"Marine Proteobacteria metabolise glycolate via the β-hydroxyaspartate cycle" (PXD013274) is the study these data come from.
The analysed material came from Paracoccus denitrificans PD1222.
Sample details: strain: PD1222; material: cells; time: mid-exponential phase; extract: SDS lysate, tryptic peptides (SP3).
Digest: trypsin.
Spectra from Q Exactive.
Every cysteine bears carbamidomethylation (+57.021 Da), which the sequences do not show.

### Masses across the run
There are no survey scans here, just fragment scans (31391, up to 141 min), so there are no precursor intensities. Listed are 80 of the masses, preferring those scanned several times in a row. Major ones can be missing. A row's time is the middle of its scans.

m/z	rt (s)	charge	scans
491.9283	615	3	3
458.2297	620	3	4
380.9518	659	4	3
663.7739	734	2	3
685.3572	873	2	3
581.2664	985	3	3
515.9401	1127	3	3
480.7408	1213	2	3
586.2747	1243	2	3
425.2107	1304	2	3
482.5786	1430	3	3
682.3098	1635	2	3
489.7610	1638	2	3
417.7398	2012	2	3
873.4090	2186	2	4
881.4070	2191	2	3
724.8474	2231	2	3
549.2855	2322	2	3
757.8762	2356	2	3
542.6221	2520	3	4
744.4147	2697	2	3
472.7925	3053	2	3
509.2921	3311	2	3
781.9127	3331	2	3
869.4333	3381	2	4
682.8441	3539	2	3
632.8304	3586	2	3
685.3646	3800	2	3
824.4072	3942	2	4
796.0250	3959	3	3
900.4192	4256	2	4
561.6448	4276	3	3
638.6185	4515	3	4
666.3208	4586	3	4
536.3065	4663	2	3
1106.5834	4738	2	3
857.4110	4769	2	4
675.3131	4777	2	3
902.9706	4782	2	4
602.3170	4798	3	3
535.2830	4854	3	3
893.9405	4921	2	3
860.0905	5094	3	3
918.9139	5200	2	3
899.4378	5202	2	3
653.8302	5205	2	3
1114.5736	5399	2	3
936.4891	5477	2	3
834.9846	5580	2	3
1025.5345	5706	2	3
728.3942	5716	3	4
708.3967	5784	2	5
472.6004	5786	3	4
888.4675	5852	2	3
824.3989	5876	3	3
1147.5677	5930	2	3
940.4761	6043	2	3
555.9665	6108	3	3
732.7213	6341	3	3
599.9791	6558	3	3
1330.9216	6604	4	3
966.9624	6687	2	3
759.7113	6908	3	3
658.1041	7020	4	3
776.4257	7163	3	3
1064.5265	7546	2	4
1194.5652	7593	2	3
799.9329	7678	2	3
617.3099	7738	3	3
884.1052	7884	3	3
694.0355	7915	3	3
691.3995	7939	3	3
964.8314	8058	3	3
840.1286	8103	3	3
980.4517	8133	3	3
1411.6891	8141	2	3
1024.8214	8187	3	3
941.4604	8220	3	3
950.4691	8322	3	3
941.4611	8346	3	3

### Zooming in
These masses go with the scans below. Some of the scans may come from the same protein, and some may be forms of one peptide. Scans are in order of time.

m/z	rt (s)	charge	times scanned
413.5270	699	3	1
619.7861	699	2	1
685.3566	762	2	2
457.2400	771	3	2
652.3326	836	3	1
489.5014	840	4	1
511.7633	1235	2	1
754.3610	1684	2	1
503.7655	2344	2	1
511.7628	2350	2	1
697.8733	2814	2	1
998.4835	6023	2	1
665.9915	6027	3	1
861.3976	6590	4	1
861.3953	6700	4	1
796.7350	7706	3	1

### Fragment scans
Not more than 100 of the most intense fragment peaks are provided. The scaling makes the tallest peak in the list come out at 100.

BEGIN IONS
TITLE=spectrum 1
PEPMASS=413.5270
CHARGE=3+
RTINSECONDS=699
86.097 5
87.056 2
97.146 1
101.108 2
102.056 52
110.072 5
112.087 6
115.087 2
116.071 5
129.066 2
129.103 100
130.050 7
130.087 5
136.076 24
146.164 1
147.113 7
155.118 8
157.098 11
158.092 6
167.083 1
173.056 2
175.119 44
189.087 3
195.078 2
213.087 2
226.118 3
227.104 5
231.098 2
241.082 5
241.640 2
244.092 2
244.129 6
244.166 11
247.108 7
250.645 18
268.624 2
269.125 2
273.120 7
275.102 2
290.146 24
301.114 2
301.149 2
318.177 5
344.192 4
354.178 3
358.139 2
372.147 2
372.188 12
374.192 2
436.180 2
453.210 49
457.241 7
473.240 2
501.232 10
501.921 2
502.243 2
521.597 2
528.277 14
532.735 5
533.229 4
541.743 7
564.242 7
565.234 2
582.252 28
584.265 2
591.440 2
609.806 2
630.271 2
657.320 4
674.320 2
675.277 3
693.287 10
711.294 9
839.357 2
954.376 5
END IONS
Annotated peaks:
* 175.119 = y1
* 290.146 = y2
* 453.210 = y3
* 582.252 = y4
* 711.294 = y5
* 839.357 = y7
* 954.376 = y8
* 541.743 = y9(2+)
* 157.098 = b2
* 457.241 = b5
* 528.277 = b6
* 657.320 = b7
* 532.735 = b10(2+)
* 158.092 = y1-NH3
* 273.120 = y2-NH3
* 436.180 = y3-NH3
* 564.242 = y4-H2O
* 693.287 = y5-H2O
* 533.229 = y9-NH3(2+)
* 129.103 = a2
* 129.066 = GA internal
* 173.056 = DG internal
* 244.092 = DGA internal
* 244.129 = KD internal
* 301.149 = KDG internal
* 372.188 = KDGA internal
* 101.108 = K immonium
* 102.056 = E immonium
* 112.087 = R-NH3 immonium
* 136.076 = Y immonium
Peptide call: GVKDGAEEYDR [99%]
Protein: Sec-independent protein translocase protein TatA (tatA, A1B0H4)

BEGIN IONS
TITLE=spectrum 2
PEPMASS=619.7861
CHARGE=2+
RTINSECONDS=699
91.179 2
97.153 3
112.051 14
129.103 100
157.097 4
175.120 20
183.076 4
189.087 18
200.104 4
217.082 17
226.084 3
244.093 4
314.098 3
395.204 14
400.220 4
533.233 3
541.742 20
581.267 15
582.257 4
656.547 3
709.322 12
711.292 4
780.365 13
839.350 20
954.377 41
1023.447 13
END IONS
Same neutral mass as scan 1, at another charge and at about the same time. Shared peaks include scan 1's b2, y1, y4, y5, y7, y8 and y9(2+).
Annotated peaks:
* 175.120 = y1
* 582.257 = y4
* 711.292 = y5
* 839.350 = y7
* 954.377 = y8
* 541.742 = y9(2+)
* 157.097 = b2
* 400.220 = b4
* 533.233 = y9-NH3(2+)
* 129.103 = a2
* 244.093 = DGA internal
Peptide call: GVKDGAEEYDR [99%]
Protein: Sec-independent protein translocase protein TatA (tatA, A1B0H4)

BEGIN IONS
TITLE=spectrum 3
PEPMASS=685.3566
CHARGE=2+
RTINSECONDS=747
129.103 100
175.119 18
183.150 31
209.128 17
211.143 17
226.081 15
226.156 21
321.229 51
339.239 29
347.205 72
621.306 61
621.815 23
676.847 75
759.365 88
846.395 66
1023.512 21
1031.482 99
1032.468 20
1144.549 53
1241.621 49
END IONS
Annotated peaks:
* 175.119 = y1
* 347.205 = y3
* 759.365 = y7
* 846.395 = y8
* 1031.482 = y10
* 1144.549 = y11
* 1241.621 = y12
* 621.306 = y12(2+)
* 226.156 = b2
* 339.239 = b3
* 1023.512 = b10
* 209.128 = b2-NH3
* 321.229 = b3-H2O
* 676.847 = parent-NH3(2+)
* 183.150 = PI-CO internal
* 211.143 = PI internal
Peptide call: KPIGQSPAEDATR [99%]
Protein: Sec-independent protein translocase protein TatA (tatA, A1B0H4)

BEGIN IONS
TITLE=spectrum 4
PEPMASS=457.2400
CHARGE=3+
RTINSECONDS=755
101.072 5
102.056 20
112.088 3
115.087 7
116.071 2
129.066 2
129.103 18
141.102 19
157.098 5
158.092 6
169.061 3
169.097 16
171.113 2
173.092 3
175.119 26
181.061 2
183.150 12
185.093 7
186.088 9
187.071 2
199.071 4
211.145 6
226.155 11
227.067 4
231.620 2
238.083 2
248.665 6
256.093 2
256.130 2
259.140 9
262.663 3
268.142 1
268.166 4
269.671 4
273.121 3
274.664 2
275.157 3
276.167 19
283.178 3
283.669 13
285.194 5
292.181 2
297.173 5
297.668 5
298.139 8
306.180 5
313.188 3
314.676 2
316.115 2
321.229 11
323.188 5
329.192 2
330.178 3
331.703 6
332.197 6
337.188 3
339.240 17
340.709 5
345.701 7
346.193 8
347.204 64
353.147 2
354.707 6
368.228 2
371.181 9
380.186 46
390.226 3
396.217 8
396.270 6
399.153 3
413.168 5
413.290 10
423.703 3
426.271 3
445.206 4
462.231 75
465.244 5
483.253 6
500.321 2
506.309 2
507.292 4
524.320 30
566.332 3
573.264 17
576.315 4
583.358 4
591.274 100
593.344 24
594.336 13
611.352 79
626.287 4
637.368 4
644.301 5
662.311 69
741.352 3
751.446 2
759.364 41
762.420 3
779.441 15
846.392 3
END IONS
The same neutral mass as scan 3, in a different charge state and at about the same time. The peaks in common include scan 3's b2, b3, y1, y3, y7 and y8.
Annotated peaks:
* 175.119 = y1
* 276.167 = y2
* 347.204 = y3
* 462.231 = y4
* 231.620 = y4(2+)
* 591.274 = y5
* 662.311 = y6
* 759.364 = y7
* 380.186 = y7(2+)
* 846.392 = y8
* 423.703 = y8(2+)
* 226.155 = b2
* 339.240 = b3
* 524.320 = b5
* 262.663 = b5(2+)
* 611.352 = b6
* 306.180 = b6(2+)
* 354.707 = b7(2+)
* 779.441 = b8
* 390.226 = b8(2+)
* 158.092 = y1-NH3
* 259.140 = y2-NH3
* 329.192 = y3-H2O
* 330.178 = y3-NH3
* 445.206 = y4-NH3
* 573.264 = y5-H2O
* 644.301 = y6-H2O
* 741.352 = y7-H2O
* 371.181 = y7-H2O(2+)
* 321.229 = b3-H2O
* 506.309 = b5-H2O
* 507.292 = b5-NH3
* 593.344 = b6-H2O
* 297.173 = b6-H2O(2+)
* 297.668 = b6-NH3(2+)
* 345.701 = b7-H2O(2+)
* 346.193 = b7-NH3(2+)
* 762.420 = b8-NH3
* 583.358 = a6
* 751.446 = a8
* 141.102 = PA-CO internal
* 157.098 = SP-CO internal
* 169.097 = PA internal
* 171.113 = IG internal
* 173.092 = AT internal
* 183.150 = PI-CO internal
* 185.093 = SP internal
* 186.088 = GQ internal
* 187.071 = DA internal
* 211.145 = PI internal
* 256.130 = SPA internal
* 268.166 = PIG internal
* 273.121 = GQS internal
* 298.139 = PAE internal
* 316.115 = AED internal
* 413.168 = PAED internal
* 101.072 = Q immonium
* 102.056 = E immonium
* 112.088 = R-NH3 immonium
Peptide call: KPIGQSPAEDATR [99%]
Protein: Sec-independent protein translocase protein TatA (tatA, A1B0H4)

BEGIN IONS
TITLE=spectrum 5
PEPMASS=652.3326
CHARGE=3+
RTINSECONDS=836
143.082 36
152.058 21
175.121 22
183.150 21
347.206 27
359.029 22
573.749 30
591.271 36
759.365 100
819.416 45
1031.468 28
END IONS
Compared with scan 3, the neutral mass is about 585.28 Da heavier. Recurring here: scan 3's y1, y3, y7 and y10.
Annotated peaks:
* 175.121 = y1
* 347.206 = y3
* 591.271 = y5
* 759.365 = y7
* 1031.468 = y10
* 143.082 = b2
Peptide call: AAEDAKKPIGQSPAEDATR [90%]
Protein: Sec-independent protein translocase protein TatA (tatA, A1B0H4)

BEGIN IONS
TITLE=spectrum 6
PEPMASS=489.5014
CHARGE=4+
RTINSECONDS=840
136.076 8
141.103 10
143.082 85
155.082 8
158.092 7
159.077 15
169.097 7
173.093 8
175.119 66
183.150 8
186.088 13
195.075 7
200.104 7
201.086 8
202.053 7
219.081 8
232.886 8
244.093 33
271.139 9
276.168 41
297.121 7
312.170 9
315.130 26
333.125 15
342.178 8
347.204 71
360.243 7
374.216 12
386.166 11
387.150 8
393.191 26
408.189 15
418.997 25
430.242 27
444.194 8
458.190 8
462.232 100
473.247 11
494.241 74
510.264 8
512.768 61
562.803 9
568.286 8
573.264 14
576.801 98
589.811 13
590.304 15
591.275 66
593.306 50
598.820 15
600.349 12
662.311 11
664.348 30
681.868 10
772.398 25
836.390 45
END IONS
The same neutral mass as scan 5, at another charge and at about the same time. Shared peaks include that scan's b2, y1, y3 and y5.
Annotated peaks:
* 175.119 = y1
* 276.168 = y2
* 347.204 = y3
* 462.232 = y4
* 591.275 = y5
* 662.311 = y6
* 143.082 = b2
* 387.150 = b4
* 458.190 = b5
* 598.820 = b12(2+)
* 158.092 = y1-NH3
* 573.264 = y5-H2O
* 589.811 = b12-H2O(2+)
* 590.304 = b12-NH3(2+)
Peptide call: AAEDAKKPIGQSPAEDATR [99%]
Protein: Sec-independent protein translocase protein TatA (tatA, A1B0H4)
Probable second peptide in the scan: AAGDAVTAM(+15.99)R, charge 2, m/z 489.74; its peaks: b3 200.104, b4 315.130, b5 386.166, y3 393.191, y4 494.241, y5 593.306, y6 664.348, y8 836.390

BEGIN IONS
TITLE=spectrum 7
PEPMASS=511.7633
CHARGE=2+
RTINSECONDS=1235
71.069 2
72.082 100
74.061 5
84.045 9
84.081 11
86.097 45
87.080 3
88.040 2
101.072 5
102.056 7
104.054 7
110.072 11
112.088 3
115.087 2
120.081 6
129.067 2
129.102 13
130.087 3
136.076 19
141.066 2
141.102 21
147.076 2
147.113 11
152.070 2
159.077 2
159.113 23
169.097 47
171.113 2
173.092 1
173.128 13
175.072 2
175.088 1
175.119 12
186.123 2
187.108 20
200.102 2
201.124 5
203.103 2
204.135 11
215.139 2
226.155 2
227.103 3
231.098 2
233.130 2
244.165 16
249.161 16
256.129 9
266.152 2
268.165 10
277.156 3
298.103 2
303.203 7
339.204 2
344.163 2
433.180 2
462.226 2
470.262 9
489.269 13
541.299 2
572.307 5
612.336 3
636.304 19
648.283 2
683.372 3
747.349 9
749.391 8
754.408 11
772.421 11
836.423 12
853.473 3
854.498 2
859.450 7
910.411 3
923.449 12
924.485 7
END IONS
Annotated peaks:
* 147.113 = y1
* 204.135 = y2
* 303.203 = y3
* 489.269 = y5
* 636.304 = y6
* 749.391 = y7
* 836.423 = y8
* 923.449 = y9
* 462.226 = y9(2+)
* 187.108 = b2
* 129.102 = y1-H2O
* 130.087 = y1-NH3
* 186.123 = y2-H2O
* 572.307 = y6-CH4SO
* 772.421 = y8-CH4SO
* 859.450 = y9-CH4SO
* 169.097 = b2-H2O
* 256.129 = b3-H2O
* 470.262 = b5-CH4SO
* 159.113 = a2
* 147.076 = SS-CO internal
* 173.128 = SL-CO internal
* 175.072 = SS internal
* 201.124 = SL internal
* 433.180 = M(+15.99)GEV internal
* 72.082 = V immonium
* 84.045 = E-H2O immonium
* 84.081 = K-NH3 immonium
* 86.097 = L/I immonium
* 102.056 = E immonium
* 104.054 = M immonium
Peptide call: VSSLM(+15.99)GEVGK [99%]
Protein: Sec-independent protein translocase protein TatA (tatA, A1B0H4)

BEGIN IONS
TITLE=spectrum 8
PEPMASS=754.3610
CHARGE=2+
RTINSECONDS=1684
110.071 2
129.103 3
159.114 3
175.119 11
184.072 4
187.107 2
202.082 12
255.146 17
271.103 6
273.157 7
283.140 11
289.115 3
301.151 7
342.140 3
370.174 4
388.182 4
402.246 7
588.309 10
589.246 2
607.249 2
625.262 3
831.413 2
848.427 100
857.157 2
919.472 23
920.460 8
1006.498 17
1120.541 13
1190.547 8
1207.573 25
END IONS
Annotated peaks:
* 175.119 = y1
* 402.246 = y3
* 588.309 = y5
* 848.427 = y7
* 919.472 = y8
* 1006.498 = y9
* 1120.541 = y10
* 1207.573 = y11
* 202.082 = b3
* 301.151 = b4
* 388.182 = b5
* 1190.547 = y11-NH3
* 184.072 = b3-H2O
* 283.140 = b4-H2O
* 370.174 = b5-H2O
* 273.157 = a4
* 159.114 = SV-CO internal
* 187.107 = SV internal
* 271.103 = SNS-H2O internal
* 289.115 = SNS internal
Peptide call: GGSVSNSAPYGENIR [99%]
Protein: Ribulose-phosphate 3-epimerase (rpe, A1B565)

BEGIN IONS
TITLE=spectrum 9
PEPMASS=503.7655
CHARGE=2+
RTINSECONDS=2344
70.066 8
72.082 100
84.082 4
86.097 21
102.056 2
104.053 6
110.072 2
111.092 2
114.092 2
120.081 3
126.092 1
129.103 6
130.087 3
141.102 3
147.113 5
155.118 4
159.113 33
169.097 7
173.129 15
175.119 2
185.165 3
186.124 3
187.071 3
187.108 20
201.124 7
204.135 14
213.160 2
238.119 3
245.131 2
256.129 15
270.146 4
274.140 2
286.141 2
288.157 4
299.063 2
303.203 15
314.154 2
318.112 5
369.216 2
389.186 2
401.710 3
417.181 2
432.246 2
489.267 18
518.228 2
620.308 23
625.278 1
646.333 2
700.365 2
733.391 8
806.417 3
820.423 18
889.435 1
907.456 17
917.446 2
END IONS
Compared with scan 7, this peptide measures about 16.00 Da lighter. Shared peaks include scan 7's b2, y1, y2, y3 and y5. Moved by the same mass: scan 7's y6 to 620.308, y7 to 733.391, y8 to 820.423, y9 to 907.456.
Annotated peaks:
* 147.113 = y1
* 204.135 = y2
* 303.203 = y3
* 432.246 = y4
* 489.267 = y5
* 620.308 = y6
* 733.391 = y7
* 820.423 = y8
* 907.456 = y9
* 187.108 = b2
* 274.140 = b3
* 129.103 = y1-H2O
* 130.087 = y1-NH3
* 186.124 = y2-H2O
* 401.710 = y8-H2O(2+)
* 169.097 = b2-H2O
* 256.129 = b3-H2O
* 369.216 = b4-H2O
* 159.113 = a2
* 173.129 = SL-CO internal
* 187.071 = GE internal
* 201.124 = SL internal
* 245.131 = LM internal
* 270.146 = SSL-H2O internal
* 286.141 = GEV internal
* 288.157 = SSL internal
* 318.112 = MGE internal
* 389.186 = SLMG internal
* 417.181 = MGEV internal
* 72.082 = V immonium
* 84.082 = K-NH3 immonium
* 86.097 = L/I immonium
* 102.056 = E immonium
* 104.053 = M immonium
Peptide call: VSSLMGEVGK [99%]
Protein: Sec-independent protein translocase protein TatA (tatA, A1B0H4)

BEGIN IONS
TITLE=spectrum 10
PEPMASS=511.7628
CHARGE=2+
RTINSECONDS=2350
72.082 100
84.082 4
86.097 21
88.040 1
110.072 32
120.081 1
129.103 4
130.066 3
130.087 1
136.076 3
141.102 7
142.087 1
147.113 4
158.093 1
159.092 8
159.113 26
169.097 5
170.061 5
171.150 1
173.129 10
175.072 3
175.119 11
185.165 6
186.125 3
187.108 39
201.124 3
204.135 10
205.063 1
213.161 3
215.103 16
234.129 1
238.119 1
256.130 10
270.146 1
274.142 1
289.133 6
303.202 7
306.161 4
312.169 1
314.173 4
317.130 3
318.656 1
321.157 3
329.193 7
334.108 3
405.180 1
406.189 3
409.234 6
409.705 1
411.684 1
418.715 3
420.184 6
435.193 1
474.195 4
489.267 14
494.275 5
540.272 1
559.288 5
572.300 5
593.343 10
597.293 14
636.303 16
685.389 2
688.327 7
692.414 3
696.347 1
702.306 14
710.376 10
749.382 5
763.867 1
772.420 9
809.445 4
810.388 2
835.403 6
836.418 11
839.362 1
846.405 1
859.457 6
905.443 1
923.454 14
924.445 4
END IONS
The same precursor as scan 7, but 19 min later. Recurring here: scan 7's y1, y2, y3, y5, y6, y7, y8 and y9.
Annotated peaks:
* 147.113 = y1
* 204.135 = y2
* 303.202 = y3
* 489.267 = y5
* 636.303 = y6
* 318.656 = y6(2+)
* 749.382 = y7
* 836.418 = y8
* 418.715 = y8(2+)
* 923.454 = y9
* 187.108 = b2
* 274.142 = b3
* 129.103 = y1-H2O
* 130.087 = y1-NH3
* 186.125 = y2-H2O
* 685.389 = y7-CH4SO
* 772.420 = y8-CH4SO
* 409.705 = y8-H2O(2+)
* 859.457 = y9-CH4SO
* 905.443 = y9-H2O
* 169.097 = b2-H2O
* 256.130 = b3-H2O
* 702.306 = b7-H2O
* 159.113 = a2
* 173.129 = SL-CO internal
* 175.072 = SS internal
* 201.124 = SL internal
* 205.063 = M(+15.99)G internal
* 334.108 = M(+15.99)GE internal
* 405.180 = SLM(+15.99)G internal
* 435.193 = SSLM(+15.99) internal
* 72.082 = V immonium
* 84.082 = K-NH3 immonium
* 86.097 = L/I immonium
Peptide call: VSSLM(+15.99)GEVGK [99%]
Protein: Sec-independent protein translocase protein TatA (tatA, A1B0H4)
Probable second peptide in the scan: DVVIGMPHR, charge 2, m/z 512.28; its peaks: y1 175.119, b2 215.103, b3 314.173, y3 409.234, y4 540.272, y5 597.293, y6 710.376, y7 809.445

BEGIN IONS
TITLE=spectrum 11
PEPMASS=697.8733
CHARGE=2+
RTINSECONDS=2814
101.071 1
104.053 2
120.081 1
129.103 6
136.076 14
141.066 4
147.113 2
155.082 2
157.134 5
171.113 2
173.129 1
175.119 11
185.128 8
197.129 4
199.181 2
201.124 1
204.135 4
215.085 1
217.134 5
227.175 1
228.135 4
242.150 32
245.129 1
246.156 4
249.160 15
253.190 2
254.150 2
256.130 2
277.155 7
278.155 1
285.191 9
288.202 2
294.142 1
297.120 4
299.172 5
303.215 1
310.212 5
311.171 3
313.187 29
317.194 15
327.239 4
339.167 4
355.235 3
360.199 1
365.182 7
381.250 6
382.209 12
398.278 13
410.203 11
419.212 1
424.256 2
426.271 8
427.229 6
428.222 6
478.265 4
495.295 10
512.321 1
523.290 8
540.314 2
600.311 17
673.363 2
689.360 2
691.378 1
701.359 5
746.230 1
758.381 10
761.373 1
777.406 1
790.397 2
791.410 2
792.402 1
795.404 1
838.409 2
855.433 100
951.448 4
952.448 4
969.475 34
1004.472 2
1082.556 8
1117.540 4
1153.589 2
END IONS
Annotated peaks:
* 175.119 = y1
* 246.156 = y2
* 317.194 = y3
* 600.311 = y6
* 701.359 = y7
* 758.381 = y8
* 855.433 = y9
* 428.222 = y9(2+)
* 969.475 = y10
* 1082.556 = y11
* 1153.589 = y12
* 242.150 = b3
* 313.187 = b4
* 426.271 = b5
* 540.314 = b6
* 838.409 = y9-NH3
* 419.212 = y9-H2O(2+)
* 952.448 = y10-NH3
* 523.290 = b6-NH3
* 101.071 = a2
* 285.191 = a4
* 398.278 = a5
* 512.321 = a6
* 689.360 = parent-NH3(2+)
* 155.082 = PG internal
* 157.134 = LA-CO internal
* 171.113 = GL internal
* 185.128 = LA internal
* 228.135 = LN internal
* 256.130 = PGT internal
* 299.172 = ALN internal
* 355.235 = GLAL internal
* 382.209 = LNPG internal
Peptide call: AGLALNPGTPADAAR [99%]
Protein: Ribulose-phosphate 3-epimerase (rpe, A1B565)

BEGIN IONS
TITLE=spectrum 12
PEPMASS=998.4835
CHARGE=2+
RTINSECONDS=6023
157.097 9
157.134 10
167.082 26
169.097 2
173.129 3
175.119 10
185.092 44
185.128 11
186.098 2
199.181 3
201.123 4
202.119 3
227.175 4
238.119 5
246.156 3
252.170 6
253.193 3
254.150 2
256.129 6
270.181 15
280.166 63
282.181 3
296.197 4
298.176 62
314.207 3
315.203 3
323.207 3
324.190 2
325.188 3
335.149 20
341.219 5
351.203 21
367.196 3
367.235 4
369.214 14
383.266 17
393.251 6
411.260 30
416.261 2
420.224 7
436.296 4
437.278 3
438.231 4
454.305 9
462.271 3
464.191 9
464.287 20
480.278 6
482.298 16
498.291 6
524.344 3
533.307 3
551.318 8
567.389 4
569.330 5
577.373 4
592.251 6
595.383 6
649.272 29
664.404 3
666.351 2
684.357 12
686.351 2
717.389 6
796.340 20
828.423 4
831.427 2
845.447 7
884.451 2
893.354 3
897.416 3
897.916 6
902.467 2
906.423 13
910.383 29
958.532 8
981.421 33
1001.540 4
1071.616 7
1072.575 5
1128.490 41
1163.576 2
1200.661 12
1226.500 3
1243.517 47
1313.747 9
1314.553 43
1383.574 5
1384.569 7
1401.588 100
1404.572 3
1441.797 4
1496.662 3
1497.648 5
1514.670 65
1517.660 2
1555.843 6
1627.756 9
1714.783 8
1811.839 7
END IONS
Annotated peaks:
* 175.119 = y1
* 335.149 = y2
* 464.191 = y3
* 592.251 = y4
* 649.272 = y5
* 796.340 = y6
* 910.383 = y7
* 981.421 = y8
* 1128.490 = y9
* 1243.517 = y10
* 1314.553 = y11
* 1401.588 = y12
* 1514.670 = y13
* 1627.756 = y14
* 1714.783 = y15
* 1811.839 = y16
* 906.423 = y16(2+)
* 185.128 = b2
* 282.181 = b3
* 369.214 = b4
* 482.298 = b5
* 595.383 = b6
* 893.354 = y7-NH3
* 1226.500 = y10-NH3
* 1383.574 = y12-H2O
* 1384.569 = y12-NH3
* 1496.662 = y13-H2O
* 1497.648 = y13-NH3
* 897.416 = y16-H2O(2+)
* 897.916 = y16-NH3(2+)
* 351.203 = b4-H2O
* 464.287 = b5-H2O
* 577.373 = b6-H2O
* 664.404 = b7-H2O
* 157.134 = a2
* 341.219 = a4
* 454.305 = a5
* 567.389 = a6
* 157.097 = PS-CO internal
* 167.082 = PS-H2O internal
* 169.097 = AP internal
* 173.129 = SI-CO internal
* 185.092 = PS internal
* 199.181 = IL-CO internal
* 201.123 = SI internal
* 227.175 = IL internal
* 238.119 = APS-H2O internal
* 256.129 = APS internal
* 280.166 = PSI-H2O internal
* 296.197 = SIL-H2O internal
* 298.176 = PSI internal
* 314.207 = SIL internal
* 411.260 = PSIL internal
* 498.291 = PSILS internal
* 569.330 = PSILSA internal
* 186.098 = PS internal iso1
Peptide call: IAPSILSADFANFGQECR [99%]
Protein: Ribulose-phosphate 3-epimerase (rpe, A1B565)

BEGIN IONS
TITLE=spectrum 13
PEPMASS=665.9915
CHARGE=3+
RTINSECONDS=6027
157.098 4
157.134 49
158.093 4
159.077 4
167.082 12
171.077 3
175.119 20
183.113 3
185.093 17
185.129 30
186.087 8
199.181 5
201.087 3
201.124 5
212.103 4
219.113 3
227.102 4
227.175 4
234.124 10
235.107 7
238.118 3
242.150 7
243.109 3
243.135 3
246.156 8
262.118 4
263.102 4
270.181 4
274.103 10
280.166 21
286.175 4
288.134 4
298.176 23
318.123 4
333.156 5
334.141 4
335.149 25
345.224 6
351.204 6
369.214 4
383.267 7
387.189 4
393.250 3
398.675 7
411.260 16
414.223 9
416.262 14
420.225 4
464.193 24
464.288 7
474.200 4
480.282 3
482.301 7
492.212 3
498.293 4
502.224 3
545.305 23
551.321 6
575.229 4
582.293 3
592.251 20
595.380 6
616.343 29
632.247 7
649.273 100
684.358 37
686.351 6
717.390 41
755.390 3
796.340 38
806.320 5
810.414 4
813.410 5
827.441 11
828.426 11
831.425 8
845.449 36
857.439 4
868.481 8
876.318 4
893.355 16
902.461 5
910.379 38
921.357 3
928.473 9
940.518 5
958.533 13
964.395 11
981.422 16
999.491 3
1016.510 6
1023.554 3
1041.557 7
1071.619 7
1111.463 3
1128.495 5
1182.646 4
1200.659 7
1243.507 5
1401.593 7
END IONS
The same neutral mass as scan 12, in a different charge state and at about the same time. Shared peaks include scan 12's y4, y5, y6, y7, y8, y9, y10 and y12.
Annotated peaks:
* 175.119 = y1
* 335.149 = y2
* 464.193 = y3
* 592.251 = y4
* 649.273 = y5
* 796.340 = y6
* 398.675 = y6(2+)
* 910.379 = y7
* 981.422 = y8
* 1128.495 = y9
* 1243.507 = y10
* 1401.593 = y12
* 185.129 = b2
* 369.214 = b4
* 482.301 = b5
* 595.380 = b6
* 868.481 = b9
* 158.093 = y1-NH3
* 318.123 = y2-NH3
* 575.229 = y4-NH3
* 632.247 = y5-NH3
* 893.355 = y7-NH3
* 964.395 = y8-NH3
* 1111.463 = y9-NH3
* 351.204 = b4-H2O
* 464.288 = b5-H2O
* 157.134 = a2
* 157.098 = PS-CO internal
* 159.077 = SA internal
* 167.082 = PS-H2O internal
* 183.113 = SI-H2O internal
* 185.093 = PS internal
* 186.087 = AN internal
* 199.181 = IL-CO internal
* 201.124 = SI internal
* 219.113 = FA internal
* 227.175 = IL internal
* 234.124 = NF-CO internal
* 235.107 = DF-CO internal
* 262.118 = NF internal
* 263.102 = DF internal
* 274.103 = SAD internal
* 280.166 = PSI-H2O internal
* 298.176 = PSI internal
* 333.156 = FAN internal
* 334.141 = ADF internal
* 387.189 = LSAD internal
* 411.260 = PSIL internal
* 498.293 = PSILS internal
Peptide call: IAPSILSADFANFGQECR [99%]
Protein: Ribulose-phosphate 3-epimerase (rpe, A1B565)

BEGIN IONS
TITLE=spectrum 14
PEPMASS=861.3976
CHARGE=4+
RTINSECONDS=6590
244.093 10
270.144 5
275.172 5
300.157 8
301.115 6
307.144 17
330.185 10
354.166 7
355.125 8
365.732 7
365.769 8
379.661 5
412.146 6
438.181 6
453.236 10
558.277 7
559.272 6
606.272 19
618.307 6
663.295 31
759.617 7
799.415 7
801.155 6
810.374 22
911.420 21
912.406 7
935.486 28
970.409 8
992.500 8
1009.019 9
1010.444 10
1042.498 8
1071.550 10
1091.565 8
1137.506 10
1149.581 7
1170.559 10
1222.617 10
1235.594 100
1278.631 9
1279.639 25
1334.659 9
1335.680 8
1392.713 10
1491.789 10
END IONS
Annotated peaks:
* 307.144 = y2
* 438.181 = y3
* 606.272 = y5
* 663.295 = y6
* 810.374 = y7
* 911.420 = y8
* 1235.594 = y11
* 618.307 = y11(2+)
* 1334.659 = y12
* 559.272 = y15(3+)
* 300.157 = b3
* 244.093 = DQ internal
* 301.115 = DQG internal
Peptide call: AVEDQGADWVHVDVMDGHFVPNLTFGPAMCK [90%]
Protein: Ribulose-phosphate 3-epimerase (rpe, A1B565)

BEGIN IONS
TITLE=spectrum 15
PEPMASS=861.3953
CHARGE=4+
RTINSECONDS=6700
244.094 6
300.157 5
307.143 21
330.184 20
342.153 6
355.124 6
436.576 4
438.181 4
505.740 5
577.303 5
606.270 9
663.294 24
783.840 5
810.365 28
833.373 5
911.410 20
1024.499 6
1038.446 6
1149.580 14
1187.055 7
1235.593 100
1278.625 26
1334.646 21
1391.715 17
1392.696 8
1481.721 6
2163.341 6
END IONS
Same precursor as scan 14, but 2 min later. The peaks in common include scan 14's y2, y3, y5, y6, y7, y8, y11 and y12.
Annotated peaks:
* 307.143 = y2
* 438.181 = y3
* 606.270 = y5
* 663.294 = y6
* 810.365 = y7
* 911.410 = y8
* 1024.499 = y9
* 1235.593 = y11
* 1334.646 = y12
* 1481.721 = y13
* 300.157 = b3
* 244.094 = DQ internal
* 342.153 = GHF internal
Peptide call: AVEDQGADWVHVDVMDGHFVPNLTFGPAMCK [90%]
Protein: Ribulose-phosphate 3-epimerase (rpe, A1B565)

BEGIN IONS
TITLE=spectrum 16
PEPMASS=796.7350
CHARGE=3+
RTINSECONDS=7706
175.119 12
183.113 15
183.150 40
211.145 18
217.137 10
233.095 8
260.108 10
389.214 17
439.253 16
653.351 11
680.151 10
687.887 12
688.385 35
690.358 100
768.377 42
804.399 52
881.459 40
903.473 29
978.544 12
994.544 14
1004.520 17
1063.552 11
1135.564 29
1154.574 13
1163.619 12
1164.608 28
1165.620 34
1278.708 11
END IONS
Annotated peaks:
* 389.214 = y4
* 690.358 = y7
* 804.399 = y8
* 903.473 = y9
* 1004.520 = y10
* 1135.564 = y11
* 211.145 = b2
* 439.253 = b4
* 653.351 = b6
* 768.377 = b7
* 881.459 = b8
* 994.544 = b9
* 1154.574 = b10
* 183.150 = a2
* 233.095 = MT internal
* 260.108 = CV internal
Peptide call: PLLDDVDLICVMTVNPGFGGQK [99%]
Protein: Ribulose-phosphate 3-epimerase (rpe, A1B565)

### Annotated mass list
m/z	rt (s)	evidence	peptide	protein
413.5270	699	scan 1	GVKDGAEEYDR	tatA
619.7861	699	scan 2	GVKDGAEEYDR	tatA
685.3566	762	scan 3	KPIGQSPAEDATR	tatA
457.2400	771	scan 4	KPIGQSPAEDATR	tatA
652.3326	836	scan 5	AAEDAKKPIGQSPAEDATR	tatA
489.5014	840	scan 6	AAEDAKKPIGQSPAEDATR	tatA
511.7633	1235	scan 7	VSSLM(+15.99)GEVGK	tatA
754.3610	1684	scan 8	GGSVSNSAPYGENIR	rpe
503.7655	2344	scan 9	VSSLMGEVGK	tatA
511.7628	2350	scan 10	VSSLM(+15.99)GEVGK	tatA
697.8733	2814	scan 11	AGLALNPGTPADAAR	rpe
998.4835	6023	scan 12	IAPSILSADFANFGQECR	rpe
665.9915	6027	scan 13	IAPSILSADFANFGQECR	rpe
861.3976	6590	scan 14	AVEDQGADWVHVDVMDGHFVPNLTFGPAMCK	rpe
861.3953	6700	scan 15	AVEDQGADWVHVDVMDGHFVPNLTFGPAMCK	rpe
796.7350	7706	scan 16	PLLDDVDLICVMTVNPGFGGQK	rpe

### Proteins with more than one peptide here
- Scans 1, 2, 3, 4, 5, 6, 7, 9 and 10: 4 peptides of Sec-independent protein translocase protein TatA (tatA, A1B0H4). These scans cover residues 26-35 and 43-72 of its 92 residues.
- Scans 8, 11, 12, 13, 14, 15 and 16: 5 peptides of Ribulose-phosphate 3-epimerase (rpe, A1B565). These scans cover residues 23-71, 129-165 and 219-233 of its 244 residues.